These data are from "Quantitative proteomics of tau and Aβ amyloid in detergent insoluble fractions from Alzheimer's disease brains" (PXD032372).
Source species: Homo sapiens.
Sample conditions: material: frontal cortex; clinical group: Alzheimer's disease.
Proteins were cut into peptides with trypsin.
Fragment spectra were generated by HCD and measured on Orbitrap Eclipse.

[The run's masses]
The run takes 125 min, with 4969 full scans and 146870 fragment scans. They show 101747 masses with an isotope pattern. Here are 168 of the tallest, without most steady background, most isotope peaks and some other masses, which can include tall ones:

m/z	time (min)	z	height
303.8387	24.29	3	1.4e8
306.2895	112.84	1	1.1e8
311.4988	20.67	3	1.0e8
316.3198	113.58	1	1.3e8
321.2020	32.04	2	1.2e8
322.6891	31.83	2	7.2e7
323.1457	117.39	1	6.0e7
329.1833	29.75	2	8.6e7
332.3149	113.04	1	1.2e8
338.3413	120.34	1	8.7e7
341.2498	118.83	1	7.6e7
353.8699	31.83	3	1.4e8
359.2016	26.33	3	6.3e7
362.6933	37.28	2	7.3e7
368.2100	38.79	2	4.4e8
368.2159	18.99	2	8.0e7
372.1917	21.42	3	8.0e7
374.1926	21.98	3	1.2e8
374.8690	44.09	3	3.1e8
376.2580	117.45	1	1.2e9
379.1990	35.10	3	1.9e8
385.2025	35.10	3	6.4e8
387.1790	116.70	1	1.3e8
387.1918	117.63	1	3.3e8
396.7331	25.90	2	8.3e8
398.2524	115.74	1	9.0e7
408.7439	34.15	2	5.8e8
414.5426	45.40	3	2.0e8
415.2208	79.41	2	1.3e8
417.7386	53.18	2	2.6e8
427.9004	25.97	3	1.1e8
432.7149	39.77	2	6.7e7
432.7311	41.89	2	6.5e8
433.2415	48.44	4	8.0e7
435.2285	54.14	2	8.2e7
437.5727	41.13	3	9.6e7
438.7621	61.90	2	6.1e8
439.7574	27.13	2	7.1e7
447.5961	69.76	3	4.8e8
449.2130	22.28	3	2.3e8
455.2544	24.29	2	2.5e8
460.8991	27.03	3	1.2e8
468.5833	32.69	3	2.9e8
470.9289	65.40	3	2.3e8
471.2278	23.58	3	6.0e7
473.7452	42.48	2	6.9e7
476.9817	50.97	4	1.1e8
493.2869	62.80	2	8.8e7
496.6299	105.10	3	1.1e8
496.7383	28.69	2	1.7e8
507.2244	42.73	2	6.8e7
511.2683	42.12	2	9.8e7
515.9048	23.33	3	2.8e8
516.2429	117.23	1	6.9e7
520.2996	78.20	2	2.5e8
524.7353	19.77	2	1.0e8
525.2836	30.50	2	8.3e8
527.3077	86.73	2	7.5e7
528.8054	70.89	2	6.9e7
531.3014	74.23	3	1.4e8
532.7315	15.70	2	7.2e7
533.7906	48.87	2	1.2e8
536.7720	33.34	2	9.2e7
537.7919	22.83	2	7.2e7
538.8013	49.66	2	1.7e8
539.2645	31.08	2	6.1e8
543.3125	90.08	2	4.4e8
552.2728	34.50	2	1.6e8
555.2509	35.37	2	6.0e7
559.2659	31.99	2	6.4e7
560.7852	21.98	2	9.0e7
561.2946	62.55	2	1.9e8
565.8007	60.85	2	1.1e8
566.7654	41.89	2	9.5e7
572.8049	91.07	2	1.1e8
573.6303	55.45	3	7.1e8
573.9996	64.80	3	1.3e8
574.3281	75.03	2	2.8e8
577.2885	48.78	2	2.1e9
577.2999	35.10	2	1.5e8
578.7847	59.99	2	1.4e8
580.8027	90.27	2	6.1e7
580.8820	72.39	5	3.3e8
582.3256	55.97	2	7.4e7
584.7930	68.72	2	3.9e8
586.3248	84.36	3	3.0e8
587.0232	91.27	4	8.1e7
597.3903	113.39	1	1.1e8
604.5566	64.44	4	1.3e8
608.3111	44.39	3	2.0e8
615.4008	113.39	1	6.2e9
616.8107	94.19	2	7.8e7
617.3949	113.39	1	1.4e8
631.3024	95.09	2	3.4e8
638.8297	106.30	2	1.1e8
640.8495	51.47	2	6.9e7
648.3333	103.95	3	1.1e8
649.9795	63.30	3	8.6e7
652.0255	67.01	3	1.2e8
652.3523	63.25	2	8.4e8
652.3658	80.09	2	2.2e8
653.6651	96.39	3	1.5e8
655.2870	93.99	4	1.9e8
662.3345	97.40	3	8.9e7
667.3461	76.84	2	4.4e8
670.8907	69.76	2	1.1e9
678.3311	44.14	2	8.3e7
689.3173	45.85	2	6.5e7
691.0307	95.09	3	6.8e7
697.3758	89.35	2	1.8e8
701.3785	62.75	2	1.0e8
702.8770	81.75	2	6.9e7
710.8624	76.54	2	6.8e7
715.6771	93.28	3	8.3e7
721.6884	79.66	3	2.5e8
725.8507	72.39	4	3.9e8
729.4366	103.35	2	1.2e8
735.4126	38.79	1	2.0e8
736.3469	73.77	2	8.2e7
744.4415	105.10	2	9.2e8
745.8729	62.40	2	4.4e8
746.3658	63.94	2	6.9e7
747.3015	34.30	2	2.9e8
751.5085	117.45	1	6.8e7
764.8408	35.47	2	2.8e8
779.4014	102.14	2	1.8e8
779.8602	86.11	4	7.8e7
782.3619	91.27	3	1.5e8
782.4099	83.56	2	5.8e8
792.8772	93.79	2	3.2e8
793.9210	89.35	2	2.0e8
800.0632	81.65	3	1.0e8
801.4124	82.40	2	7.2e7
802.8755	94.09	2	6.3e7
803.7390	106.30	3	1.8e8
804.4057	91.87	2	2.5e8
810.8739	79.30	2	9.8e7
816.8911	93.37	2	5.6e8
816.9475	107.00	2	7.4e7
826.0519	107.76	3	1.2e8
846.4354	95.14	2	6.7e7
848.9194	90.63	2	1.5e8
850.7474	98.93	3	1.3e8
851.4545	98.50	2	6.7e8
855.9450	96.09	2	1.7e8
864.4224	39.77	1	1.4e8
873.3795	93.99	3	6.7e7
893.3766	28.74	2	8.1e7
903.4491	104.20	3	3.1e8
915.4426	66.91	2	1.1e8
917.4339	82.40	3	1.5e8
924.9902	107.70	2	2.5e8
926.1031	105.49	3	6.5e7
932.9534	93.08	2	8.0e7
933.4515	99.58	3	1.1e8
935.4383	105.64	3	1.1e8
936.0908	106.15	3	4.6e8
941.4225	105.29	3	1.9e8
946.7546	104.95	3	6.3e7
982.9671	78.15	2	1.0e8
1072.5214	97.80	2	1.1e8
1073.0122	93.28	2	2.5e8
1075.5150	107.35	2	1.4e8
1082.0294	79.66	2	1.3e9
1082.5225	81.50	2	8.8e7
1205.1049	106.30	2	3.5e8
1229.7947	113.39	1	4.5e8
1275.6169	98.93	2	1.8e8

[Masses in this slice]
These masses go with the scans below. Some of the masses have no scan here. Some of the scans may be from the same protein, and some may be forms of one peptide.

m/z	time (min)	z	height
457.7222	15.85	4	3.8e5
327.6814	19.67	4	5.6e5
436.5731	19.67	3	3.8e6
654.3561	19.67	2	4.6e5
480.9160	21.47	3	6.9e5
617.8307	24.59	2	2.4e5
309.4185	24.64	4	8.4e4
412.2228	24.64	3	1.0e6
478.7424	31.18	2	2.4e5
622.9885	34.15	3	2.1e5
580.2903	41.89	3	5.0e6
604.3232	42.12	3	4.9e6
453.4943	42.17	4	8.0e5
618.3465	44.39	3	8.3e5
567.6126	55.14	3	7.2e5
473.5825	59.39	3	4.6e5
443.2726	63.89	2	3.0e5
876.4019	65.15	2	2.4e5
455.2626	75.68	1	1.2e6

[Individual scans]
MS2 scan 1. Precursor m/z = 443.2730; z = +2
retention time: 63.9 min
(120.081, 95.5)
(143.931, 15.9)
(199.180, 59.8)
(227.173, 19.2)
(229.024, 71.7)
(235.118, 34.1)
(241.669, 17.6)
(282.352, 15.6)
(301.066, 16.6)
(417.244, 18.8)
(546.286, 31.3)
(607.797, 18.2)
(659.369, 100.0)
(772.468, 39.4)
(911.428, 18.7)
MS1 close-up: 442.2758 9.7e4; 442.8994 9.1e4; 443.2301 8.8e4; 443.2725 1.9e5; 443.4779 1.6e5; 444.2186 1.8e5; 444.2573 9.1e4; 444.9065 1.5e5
Call: ILIEELR
Match probability: 60%
Other candidates: LLLEEIR (10%); LILEELR (10%); LLLEELR (10%)
Matched peaks for the first candidate:
a2 199.180
b2 227.173
y3 417.244
y4 546.286
y5 659.369

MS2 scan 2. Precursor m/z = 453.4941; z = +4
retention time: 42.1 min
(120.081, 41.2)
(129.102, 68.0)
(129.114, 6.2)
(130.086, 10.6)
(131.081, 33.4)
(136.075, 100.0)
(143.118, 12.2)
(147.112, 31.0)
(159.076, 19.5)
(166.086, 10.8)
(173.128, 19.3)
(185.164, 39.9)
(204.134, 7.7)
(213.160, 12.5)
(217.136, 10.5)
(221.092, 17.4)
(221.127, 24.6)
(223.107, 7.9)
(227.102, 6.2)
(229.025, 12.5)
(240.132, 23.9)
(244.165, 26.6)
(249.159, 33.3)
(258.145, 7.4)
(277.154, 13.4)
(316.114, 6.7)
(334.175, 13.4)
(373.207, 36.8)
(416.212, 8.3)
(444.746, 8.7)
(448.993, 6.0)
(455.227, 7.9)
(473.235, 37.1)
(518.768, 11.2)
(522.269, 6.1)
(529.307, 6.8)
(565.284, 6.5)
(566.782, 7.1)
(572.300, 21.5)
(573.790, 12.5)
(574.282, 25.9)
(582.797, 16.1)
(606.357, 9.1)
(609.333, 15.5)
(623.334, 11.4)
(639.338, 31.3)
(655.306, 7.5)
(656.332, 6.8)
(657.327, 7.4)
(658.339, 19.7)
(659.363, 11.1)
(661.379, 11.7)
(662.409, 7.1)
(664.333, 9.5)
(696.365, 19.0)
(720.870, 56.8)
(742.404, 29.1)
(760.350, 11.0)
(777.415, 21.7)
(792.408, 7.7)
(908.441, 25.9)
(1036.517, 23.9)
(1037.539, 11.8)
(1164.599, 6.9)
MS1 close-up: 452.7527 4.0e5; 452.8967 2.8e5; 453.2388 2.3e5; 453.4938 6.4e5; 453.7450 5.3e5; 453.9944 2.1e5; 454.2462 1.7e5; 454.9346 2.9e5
Call: GTVLYLQKDEYKPEK
Match probability: 99%
Other candidates: -
Matched peaks:
y1-18 129.102
y1-17 130.086
a2 131.081
immonium Y 136.075
y1 147.112
b2 159.076
VL-28 internal 185.164
VL internal 213.160
PE internal 227.102
b3-18 240.132
LY-28 internal 249.159
b3 258.145
LY internal 277.154
y3 373.207
parent-18^4 448.993
y8^2 518.768
y9-18^2 573.790
y9-17^2 574.282
y9^2 582.797
y10^2 639.338
y11^2 720.870
y12^2 777.415
y7 908.441
y8 1036.517
y9 1164.599

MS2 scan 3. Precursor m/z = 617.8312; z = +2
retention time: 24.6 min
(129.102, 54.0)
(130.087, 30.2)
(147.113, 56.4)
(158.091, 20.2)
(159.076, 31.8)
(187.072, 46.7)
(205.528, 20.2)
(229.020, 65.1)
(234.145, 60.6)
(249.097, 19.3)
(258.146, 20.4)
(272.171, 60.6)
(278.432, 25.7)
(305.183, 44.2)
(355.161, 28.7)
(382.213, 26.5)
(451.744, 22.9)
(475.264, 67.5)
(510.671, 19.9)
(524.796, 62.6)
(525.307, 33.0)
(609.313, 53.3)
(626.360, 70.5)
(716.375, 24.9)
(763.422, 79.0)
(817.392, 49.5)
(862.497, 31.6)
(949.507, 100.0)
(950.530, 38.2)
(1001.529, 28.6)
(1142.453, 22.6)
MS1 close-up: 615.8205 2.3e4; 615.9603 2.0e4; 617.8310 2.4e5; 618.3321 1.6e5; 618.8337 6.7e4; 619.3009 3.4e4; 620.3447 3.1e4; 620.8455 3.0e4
Call: N[Deamidated]AVSVHHALASK
Match probability: 98%
Other candidates: -
Matched peaks:
y1-18 129.102
y1-17 130.087
y1 147.113
a2 159.076
b2 187.072
y2 234.145
a3 258.146
y3 305.183
b4-18 355.161
y7^2 382.213
y9^2 475.264
y10^2 524.796
parent-17^2 609.313
y6 626.360
y7 763.422
b8 817.392
y8 862.497
y9 949.507
b10 1001.529

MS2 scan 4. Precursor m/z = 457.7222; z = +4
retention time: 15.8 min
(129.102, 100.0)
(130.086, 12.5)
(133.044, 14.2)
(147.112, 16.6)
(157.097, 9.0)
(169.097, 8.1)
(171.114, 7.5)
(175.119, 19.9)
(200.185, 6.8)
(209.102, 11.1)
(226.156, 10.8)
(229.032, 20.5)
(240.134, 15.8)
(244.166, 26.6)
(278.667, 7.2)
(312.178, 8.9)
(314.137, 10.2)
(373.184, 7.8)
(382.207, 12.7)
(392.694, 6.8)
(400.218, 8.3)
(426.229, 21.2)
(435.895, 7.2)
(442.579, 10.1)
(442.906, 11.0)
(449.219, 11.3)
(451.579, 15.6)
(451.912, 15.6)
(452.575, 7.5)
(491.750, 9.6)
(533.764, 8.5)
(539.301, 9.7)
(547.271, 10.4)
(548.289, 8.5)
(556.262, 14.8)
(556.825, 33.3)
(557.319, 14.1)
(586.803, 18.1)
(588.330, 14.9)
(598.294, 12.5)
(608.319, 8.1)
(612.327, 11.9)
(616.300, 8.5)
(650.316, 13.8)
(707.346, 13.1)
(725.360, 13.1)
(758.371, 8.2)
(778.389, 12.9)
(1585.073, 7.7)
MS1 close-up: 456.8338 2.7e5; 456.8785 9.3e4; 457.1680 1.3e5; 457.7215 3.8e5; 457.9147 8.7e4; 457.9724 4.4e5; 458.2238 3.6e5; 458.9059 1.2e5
Call: KSPSESTEEKAN[Deamidated]GTHPK
Match probability: 95%
Other candidates: -
Matched peaks:
y1-18 129.102
y1-17 130.086
y1 147.112
b3^2 157.097
y2-18 226.156
y2 244.166
PSE internal 314.137
b4-18 382.207
b4 400.218
y9^2 491.750
y5 539.301
y10-18^2 547.271
y10^2 556.262
b6-18 598.294
b6 616.300
y12^2 650.316
y7-18 707.346
y7 725.360

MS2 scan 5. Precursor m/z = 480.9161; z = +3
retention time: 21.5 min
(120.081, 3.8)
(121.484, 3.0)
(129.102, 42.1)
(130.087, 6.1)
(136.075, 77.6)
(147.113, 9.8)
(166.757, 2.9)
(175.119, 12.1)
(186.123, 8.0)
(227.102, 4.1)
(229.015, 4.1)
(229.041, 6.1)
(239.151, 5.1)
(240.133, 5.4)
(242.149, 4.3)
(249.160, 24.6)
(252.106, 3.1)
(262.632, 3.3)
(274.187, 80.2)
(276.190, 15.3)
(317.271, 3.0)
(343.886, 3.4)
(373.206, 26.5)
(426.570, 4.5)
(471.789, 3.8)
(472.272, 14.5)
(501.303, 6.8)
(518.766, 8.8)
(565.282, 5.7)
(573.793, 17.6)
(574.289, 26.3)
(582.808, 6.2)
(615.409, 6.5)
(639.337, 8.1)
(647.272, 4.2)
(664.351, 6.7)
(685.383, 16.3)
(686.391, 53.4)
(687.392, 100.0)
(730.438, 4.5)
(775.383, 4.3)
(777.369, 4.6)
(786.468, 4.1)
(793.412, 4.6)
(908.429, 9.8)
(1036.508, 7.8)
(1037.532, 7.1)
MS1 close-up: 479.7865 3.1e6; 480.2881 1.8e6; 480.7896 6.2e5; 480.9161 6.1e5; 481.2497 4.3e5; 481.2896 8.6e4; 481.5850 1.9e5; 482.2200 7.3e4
Against scan 2, this peptide measures about 370.22 Da lighter. The peaks in common include scan 2's y1, y3, y7, y8^2, y9^2 and y10^2.
Call: YLQKDEYKPEK
Match probability: 99%
Other candidates: -
Matched peaks:
y1-18 129.102
y1-17 130.087
immonium Y 136.075
y1 147.113
y4-18^2 242.149
a2 249.160
y3 373.206
y4 501.303
y8^2 518.766
y9-18^2 573.793
b9-18^2 574.289
y9^2 582.808
y10^2 639.337
b6 777.369
y6 793.412
y7 908.429

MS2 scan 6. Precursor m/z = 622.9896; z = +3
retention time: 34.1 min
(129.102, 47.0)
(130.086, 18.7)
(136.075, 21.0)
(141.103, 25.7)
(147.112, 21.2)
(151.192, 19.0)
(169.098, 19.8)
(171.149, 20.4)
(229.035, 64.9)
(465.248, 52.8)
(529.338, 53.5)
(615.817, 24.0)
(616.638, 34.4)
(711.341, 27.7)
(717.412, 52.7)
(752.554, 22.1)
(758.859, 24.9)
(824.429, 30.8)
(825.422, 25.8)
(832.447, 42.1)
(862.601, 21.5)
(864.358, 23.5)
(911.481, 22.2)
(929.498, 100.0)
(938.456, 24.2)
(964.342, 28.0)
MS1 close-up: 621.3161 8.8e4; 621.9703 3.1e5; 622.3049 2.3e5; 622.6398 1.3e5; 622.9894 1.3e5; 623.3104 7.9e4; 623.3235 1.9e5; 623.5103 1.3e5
Call: KSHSSPSLNPDTSPITAK
Match probability: 90%
Other candidates: -
Matched peaks:
y1-18 129.102
y1-17 130.086
y1 147.112
y9^2 465.248
y5 529.338
b7 711.341
y7 717.412
b8 824.429
b16^2 825.422
y8 832.447
y9-18 911.481
y9 929.498
b9 938.456

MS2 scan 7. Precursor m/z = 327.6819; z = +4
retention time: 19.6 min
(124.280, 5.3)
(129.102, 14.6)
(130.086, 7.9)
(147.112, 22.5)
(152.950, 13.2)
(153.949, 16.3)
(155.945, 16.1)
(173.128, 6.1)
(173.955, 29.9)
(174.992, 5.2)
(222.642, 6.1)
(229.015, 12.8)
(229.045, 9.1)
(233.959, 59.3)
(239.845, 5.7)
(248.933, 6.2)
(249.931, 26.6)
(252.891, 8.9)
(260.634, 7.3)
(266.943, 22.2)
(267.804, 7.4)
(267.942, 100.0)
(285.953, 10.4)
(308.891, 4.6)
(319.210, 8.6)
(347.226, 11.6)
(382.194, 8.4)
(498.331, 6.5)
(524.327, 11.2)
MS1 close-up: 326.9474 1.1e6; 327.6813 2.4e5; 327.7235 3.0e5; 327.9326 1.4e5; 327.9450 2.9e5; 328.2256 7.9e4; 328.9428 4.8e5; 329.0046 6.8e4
Call: KDHRPETPSIK
Match probability: 90%
Other candidates: -
Matched peaks:
y1-18 129.102
y1-17 130.086
y1 147.112
y4^2 222.642
b4-17^2 260.634
y3 347.226
b6^2 382.194

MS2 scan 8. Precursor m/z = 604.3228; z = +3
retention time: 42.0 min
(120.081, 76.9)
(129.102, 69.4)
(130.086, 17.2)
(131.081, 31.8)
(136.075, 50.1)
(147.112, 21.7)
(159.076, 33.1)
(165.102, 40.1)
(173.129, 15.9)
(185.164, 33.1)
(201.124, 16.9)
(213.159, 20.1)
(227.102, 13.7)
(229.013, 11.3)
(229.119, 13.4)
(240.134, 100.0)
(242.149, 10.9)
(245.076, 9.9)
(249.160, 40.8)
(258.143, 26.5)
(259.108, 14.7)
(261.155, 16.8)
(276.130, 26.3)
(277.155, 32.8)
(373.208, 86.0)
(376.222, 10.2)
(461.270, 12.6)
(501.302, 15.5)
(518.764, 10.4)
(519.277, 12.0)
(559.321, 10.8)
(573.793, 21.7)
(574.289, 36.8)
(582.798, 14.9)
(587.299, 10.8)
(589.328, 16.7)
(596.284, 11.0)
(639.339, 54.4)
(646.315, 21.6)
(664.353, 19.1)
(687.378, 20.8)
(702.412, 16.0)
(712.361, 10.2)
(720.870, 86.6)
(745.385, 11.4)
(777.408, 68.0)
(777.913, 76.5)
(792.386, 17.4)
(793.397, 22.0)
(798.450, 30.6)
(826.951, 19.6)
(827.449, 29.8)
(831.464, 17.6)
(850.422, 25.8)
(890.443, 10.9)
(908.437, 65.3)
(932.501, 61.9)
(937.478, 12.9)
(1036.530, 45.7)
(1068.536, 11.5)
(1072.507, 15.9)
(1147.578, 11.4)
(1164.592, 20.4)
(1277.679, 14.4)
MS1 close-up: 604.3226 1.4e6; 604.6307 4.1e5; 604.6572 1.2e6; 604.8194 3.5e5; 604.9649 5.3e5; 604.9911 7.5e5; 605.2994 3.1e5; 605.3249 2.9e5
Same neutral mass as scan 2, in a different charge state and at about the same time. Recurring here: scan 2's y7, y8, y8^2, y9, y9^2, y10^2, y11^2 and y12^2.
Call: GTVLYLQKDEYKPEK
Match probability: 99%
Other candidates: -
Matched peaks:
y1-18 129.102
y1-17 130.086
a2 131.081
immonium Y 136.075
y1 147.112
b2 159.076
TV-28 internal 173.129
VL-28 internal 185.164
TV internal 201.124
VL internal 213.159
PE internal 227.102
b3-18 240.134
y4-18^2 242.149
DE internal 245.076
LY-28 internal 249.160
b3 258.143
LY internal 277.155
y3 373.208
VLY internal 376.222
y4 501.302
y8^2 518.764
y9-18^2 573.793
y9-17^2 574.289
y9^2 582.798
y10^2 639.339
y11-17^2 712.361
y11^2 720.870
y12^2 777.408
y12^2+i 777.913
y6 793.397
y13^2 826.951
y13^2+i 827.449
y7-18 890.443
y7 908.437
y8 1036.530
b10 1147.578
y9 1164.592
y10 1277.679

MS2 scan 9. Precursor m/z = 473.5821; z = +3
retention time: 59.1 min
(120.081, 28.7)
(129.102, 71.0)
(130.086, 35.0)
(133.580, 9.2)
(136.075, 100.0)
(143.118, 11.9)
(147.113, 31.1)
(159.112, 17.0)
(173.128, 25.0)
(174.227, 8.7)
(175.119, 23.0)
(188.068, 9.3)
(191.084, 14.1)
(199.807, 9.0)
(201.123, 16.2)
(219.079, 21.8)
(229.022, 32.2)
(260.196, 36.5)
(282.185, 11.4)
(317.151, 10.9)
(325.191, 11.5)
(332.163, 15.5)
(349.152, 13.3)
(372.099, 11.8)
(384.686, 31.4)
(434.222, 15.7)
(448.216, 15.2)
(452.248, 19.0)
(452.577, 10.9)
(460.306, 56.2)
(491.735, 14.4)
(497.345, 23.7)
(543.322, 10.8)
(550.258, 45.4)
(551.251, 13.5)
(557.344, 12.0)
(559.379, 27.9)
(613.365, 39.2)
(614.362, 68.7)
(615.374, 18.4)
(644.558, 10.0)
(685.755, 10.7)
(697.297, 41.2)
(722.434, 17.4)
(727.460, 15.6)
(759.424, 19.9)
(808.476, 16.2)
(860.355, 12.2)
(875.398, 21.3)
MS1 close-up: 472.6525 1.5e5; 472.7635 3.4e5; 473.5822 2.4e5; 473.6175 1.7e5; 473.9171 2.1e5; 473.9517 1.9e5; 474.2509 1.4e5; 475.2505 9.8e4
Call: TRYEM[Oxidation]YVSILK
Match probability: 99%
Other candidates: -
Matched peaks:
y1-18 129.102
y1-17 130.086
immonium Y 136.075
y1 147.113
y2 260.196
b5^2 349.152
parent-64^3 452.248
y4 460.306
b4 550.258
y5 559.379
b5 697.297
y6 722.434
b6 860.355

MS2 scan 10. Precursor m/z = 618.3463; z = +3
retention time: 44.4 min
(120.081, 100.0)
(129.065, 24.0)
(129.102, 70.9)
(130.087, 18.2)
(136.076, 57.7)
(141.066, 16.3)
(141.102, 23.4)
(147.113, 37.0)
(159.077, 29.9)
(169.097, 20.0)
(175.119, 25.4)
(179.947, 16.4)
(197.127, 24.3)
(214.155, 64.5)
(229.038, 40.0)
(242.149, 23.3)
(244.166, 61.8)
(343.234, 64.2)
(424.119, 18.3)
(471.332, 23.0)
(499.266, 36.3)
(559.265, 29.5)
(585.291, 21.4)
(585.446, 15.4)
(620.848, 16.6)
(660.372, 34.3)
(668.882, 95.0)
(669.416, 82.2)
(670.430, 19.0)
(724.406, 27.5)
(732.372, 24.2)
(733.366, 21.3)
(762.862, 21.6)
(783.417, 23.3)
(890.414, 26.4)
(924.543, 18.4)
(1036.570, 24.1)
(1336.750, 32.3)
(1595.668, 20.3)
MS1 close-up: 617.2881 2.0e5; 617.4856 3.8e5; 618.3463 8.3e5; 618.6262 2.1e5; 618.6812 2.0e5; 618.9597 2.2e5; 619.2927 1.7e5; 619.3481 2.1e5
Call: QIFQPSVQQQPTKPVK
Match probability: 90%
Other candidates: -
Matched peaks:
immonium F 120.081
y1-18 129.102
y1-17 130.087
y1 147.113
PV internal 197.127
a2 214.155
b2 242.149
y3 343.234
y4 471.332
b4-18 499.266
y12-17^2 660.372
y12^2 668.882
y6 669.416
y13-17^2 724.406
b7-17 783.417
y9-17 1036.570
y12 1336.750

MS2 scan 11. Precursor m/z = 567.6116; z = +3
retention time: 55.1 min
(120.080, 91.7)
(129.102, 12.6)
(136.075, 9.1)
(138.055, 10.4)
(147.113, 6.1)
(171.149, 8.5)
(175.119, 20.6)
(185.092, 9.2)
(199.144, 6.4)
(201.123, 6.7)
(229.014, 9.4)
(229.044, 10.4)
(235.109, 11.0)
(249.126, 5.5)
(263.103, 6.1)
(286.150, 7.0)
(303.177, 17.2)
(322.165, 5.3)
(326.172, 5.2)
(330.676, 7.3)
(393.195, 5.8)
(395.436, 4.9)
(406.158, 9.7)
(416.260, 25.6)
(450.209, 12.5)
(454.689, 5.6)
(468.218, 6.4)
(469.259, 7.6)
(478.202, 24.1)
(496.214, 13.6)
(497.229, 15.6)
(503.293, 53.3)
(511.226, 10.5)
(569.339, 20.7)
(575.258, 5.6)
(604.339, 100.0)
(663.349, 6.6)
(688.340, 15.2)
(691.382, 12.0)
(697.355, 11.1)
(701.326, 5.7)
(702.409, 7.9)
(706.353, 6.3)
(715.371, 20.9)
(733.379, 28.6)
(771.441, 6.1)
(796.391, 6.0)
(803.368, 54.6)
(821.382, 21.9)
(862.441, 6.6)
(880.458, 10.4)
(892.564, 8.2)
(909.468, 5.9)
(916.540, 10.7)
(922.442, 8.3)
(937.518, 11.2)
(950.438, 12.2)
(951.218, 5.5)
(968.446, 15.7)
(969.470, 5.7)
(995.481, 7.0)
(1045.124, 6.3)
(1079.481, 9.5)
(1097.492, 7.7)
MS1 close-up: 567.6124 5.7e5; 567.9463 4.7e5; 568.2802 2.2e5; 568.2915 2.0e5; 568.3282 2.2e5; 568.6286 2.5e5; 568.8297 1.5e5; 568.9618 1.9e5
Call: ETQHPIDFETSLQR
Match probability: 99%
Other candidates: -
Matched peaks:
immonium F 120.080
y1 175.119
SL internal 201.123
DF-28 internal 235.109
DF internal 263.103
y2-17 286.150
y2 303.177
PID internal 326.172
y3 416.260
a4 468.218
b4-18 478.202
b4 496.214
y4 503.293
b5-18 575.258
y5 604.339
b6-18 688.340
b6 706.353
y6-18 715.371
y6 733.379
b7-18 803.368
b7 821.382
y7-18 862.441
y7 880.458
b8-18 950.438
b8 968.446
y8 995.481
b9-18 1079.481
b9 1097.492

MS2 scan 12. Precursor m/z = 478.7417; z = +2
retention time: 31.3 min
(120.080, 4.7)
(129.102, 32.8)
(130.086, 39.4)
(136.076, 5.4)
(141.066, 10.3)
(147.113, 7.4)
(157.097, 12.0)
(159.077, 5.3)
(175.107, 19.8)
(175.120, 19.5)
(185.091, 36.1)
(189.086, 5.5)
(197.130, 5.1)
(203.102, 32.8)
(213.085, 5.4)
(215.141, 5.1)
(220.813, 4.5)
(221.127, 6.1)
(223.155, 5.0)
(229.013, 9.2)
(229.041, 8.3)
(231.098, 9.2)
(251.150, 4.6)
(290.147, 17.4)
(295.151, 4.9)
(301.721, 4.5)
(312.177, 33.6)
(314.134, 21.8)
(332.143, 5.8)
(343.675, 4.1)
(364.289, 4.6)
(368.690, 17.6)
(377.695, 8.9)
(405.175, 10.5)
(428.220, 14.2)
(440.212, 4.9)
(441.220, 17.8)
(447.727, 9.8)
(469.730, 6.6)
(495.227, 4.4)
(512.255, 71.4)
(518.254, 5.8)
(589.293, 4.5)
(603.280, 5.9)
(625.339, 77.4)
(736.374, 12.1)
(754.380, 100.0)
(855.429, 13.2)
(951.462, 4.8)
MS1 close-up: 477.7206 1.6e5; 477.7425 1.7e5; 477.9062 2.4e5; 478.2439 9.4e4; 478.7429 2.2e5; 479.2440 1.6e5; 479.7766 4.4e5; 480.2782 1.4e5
Call: TTELAEHR
Match probability: 99%
Other candidates: -
Matched peaks:
a2 175.107
y1 175.120
b2-18 185.091
b2 203.102
TE-18 internal 213.085
TE internal 231.098
y2-17 295.151
y2 312.177
b3-18 314.134
b3 332.143
y6-18^2 368.690
y6^2 377.695
y7^2 428.220
y3 441.220
y4-17 495.227
y4 512.255
y5 625.339
y6-18 736.374
y6 754.380
y7 855.429

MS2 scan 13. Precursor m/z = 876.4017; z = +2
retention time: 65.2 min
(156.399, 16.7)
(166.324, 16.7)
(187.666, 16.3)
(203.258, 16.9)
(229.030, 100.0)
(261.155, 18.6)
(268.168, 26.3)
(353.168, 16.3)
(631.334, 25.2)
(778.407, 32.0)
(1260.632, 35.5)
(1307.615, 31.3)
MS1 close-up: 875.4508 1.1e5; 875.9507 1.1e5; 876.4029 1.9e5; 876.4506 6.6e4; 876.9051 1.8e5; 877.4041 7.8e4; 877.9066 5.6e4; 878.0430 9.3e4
Call: LDESGEDEVFLQENK
Match probability: 90%
Other candidates: -
Matched peaks:
y2 261.155
y5 631.334
y6 778.407
y11 1307.615

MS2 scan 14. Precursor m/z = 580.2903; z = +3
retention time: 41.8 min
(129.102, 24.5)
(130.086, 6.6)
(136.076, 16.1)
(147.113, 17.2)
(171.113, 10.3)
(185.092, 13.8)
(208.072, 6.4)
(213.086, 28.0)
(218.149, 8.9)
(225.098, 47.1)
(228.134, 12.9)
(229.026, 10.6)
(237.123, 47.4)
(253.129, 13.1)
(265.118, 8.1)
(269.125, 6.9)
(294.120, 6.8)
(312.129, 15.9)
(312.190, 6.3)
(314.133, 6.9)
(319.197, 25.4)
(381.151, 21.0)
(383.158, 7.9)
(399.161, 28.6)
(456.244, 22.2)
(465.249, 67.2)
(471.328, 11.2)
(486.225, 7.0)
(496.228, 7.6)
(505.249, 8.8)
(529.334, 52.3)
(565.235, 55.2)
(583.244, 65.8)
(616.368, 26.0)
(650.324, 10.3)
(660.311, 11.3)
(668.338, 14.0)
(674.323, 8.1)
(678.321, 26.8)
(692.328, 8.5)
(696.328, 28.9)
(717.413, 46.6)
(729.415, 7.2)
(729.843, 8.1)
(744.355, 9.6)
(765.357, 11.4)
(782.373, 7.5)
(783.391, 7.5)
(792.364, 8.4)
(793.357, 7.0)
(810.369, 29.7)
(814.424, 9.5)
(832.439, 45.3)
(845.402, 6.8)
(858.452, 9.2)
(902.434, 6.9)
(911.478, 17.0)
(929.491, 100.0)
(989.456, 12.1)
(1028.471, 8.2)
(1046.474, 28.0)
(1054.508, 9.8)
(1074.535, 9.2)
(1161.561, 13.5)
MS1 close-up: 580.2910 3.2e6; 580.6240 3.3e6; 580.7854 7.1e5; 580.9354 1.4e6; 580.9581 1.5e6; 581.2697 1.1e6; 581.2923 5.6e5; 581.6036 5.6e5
Against scan 6, this peptide measures about 128.10 Da lighter. Recurring here: scan 6's y1, y5, y7, y8, y9 and y9^2. Moved by the same mass: scan 6's b7 to 583.244 (b6 here), b8 to 696.328 (b7 here), b9 to 810.369 (b8 here).
Call: SHSSPSLNPDTSPITAK
Match probability: 99%
Other candidates: -
Matched peaks:
y1-18 129.102
y1-17 130.086
y1 147.113
SP internal 185.092
PD internal 213.086
y2 218.149
b2 225.098
LN internal 228.134
b3-18 294.120
b3 312.129
PIT internal 312.190
PDT internal 314.133
y3 319.197
b4-18 381.151
b4 399.161
y9-18^2 456.244
y9^2 465.249
y5 529.334
b6-18 565.235
b6 583.244
y6 616.368
a7 668.338
b7-18 678.321
b7 696.328
y7 717.413
a8 782.373
b8-18 792.364
b8 810.369
y8-18 814.424
y8 832.439
y9-18 911.478
y9 929.491
Further peaks fit a co-eluting peptide: TYEWSSEEEEPVKK (3+), giving b2 265.118, y4 471.328, y6 729.415, y7 858.452, y9 1074.535, y10 1161.561

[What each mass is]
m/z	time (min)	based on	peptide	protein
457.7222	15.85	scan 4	KSPSESTEEKAN[Deamidated]GTHPK	PSD3
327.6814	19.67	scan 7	KDHRPETPSIK	PSD3
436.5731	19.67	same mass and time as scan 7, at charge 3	KDHRPETPSIK	PSD3
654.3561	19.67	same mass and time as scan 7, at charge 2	KDHRPETPSIK	PSD3
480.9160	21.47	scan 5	YLQKDEYKPEK	PSD3
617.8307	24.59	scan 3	N[Deamidated]AVSVHHALASK	PSD3
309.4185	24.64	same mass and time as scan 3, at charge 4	N[Deamidated]AVSVHHALASK	PSD3
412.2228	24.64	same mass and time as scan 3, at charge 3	N[Deamidated]AVSVHHALASK	PSD3
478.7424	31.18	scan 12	TTELAEHR	PSD3
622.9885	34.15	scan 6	KSHSSPSLNPDTSPITAK	PSD3
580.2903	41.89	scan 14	SHSSPSLNPDTSPITAK	PSD3
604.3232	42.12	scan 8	GTVLYLQKDEYKPEK	PSD3
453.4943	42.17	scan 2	GTVLYLQKDEYKPEK	PSD3
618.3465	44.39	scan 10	QIFQPSVQQQPTKPVK	ZMYM2
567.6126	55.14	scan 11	ETQHPIDFETSLQR	PSD3
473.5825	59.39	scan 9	TRYEM[Oxidation]YVSILK	PSD3
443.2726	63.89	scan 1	ILIEELR (I or L uncertain)	NAGK (or a close relative)
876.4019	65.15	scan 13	LDESGEDEVFLQENK	PSD3
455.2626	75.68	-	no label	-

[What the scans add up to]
- Scans 2, 3, 4, 5, 6, 7, 8, 9, 11, 12, 13 and 14: 11 peptides of PH and SEC7 domain-containing protein 3 (PSD3, Q9NYI0). These scans cover residues 315-328, 384-398, 747-763, 821-835, 844-855, 944-951, 979-989, 1008-1025 and 1034-1044 of its 1048 residues.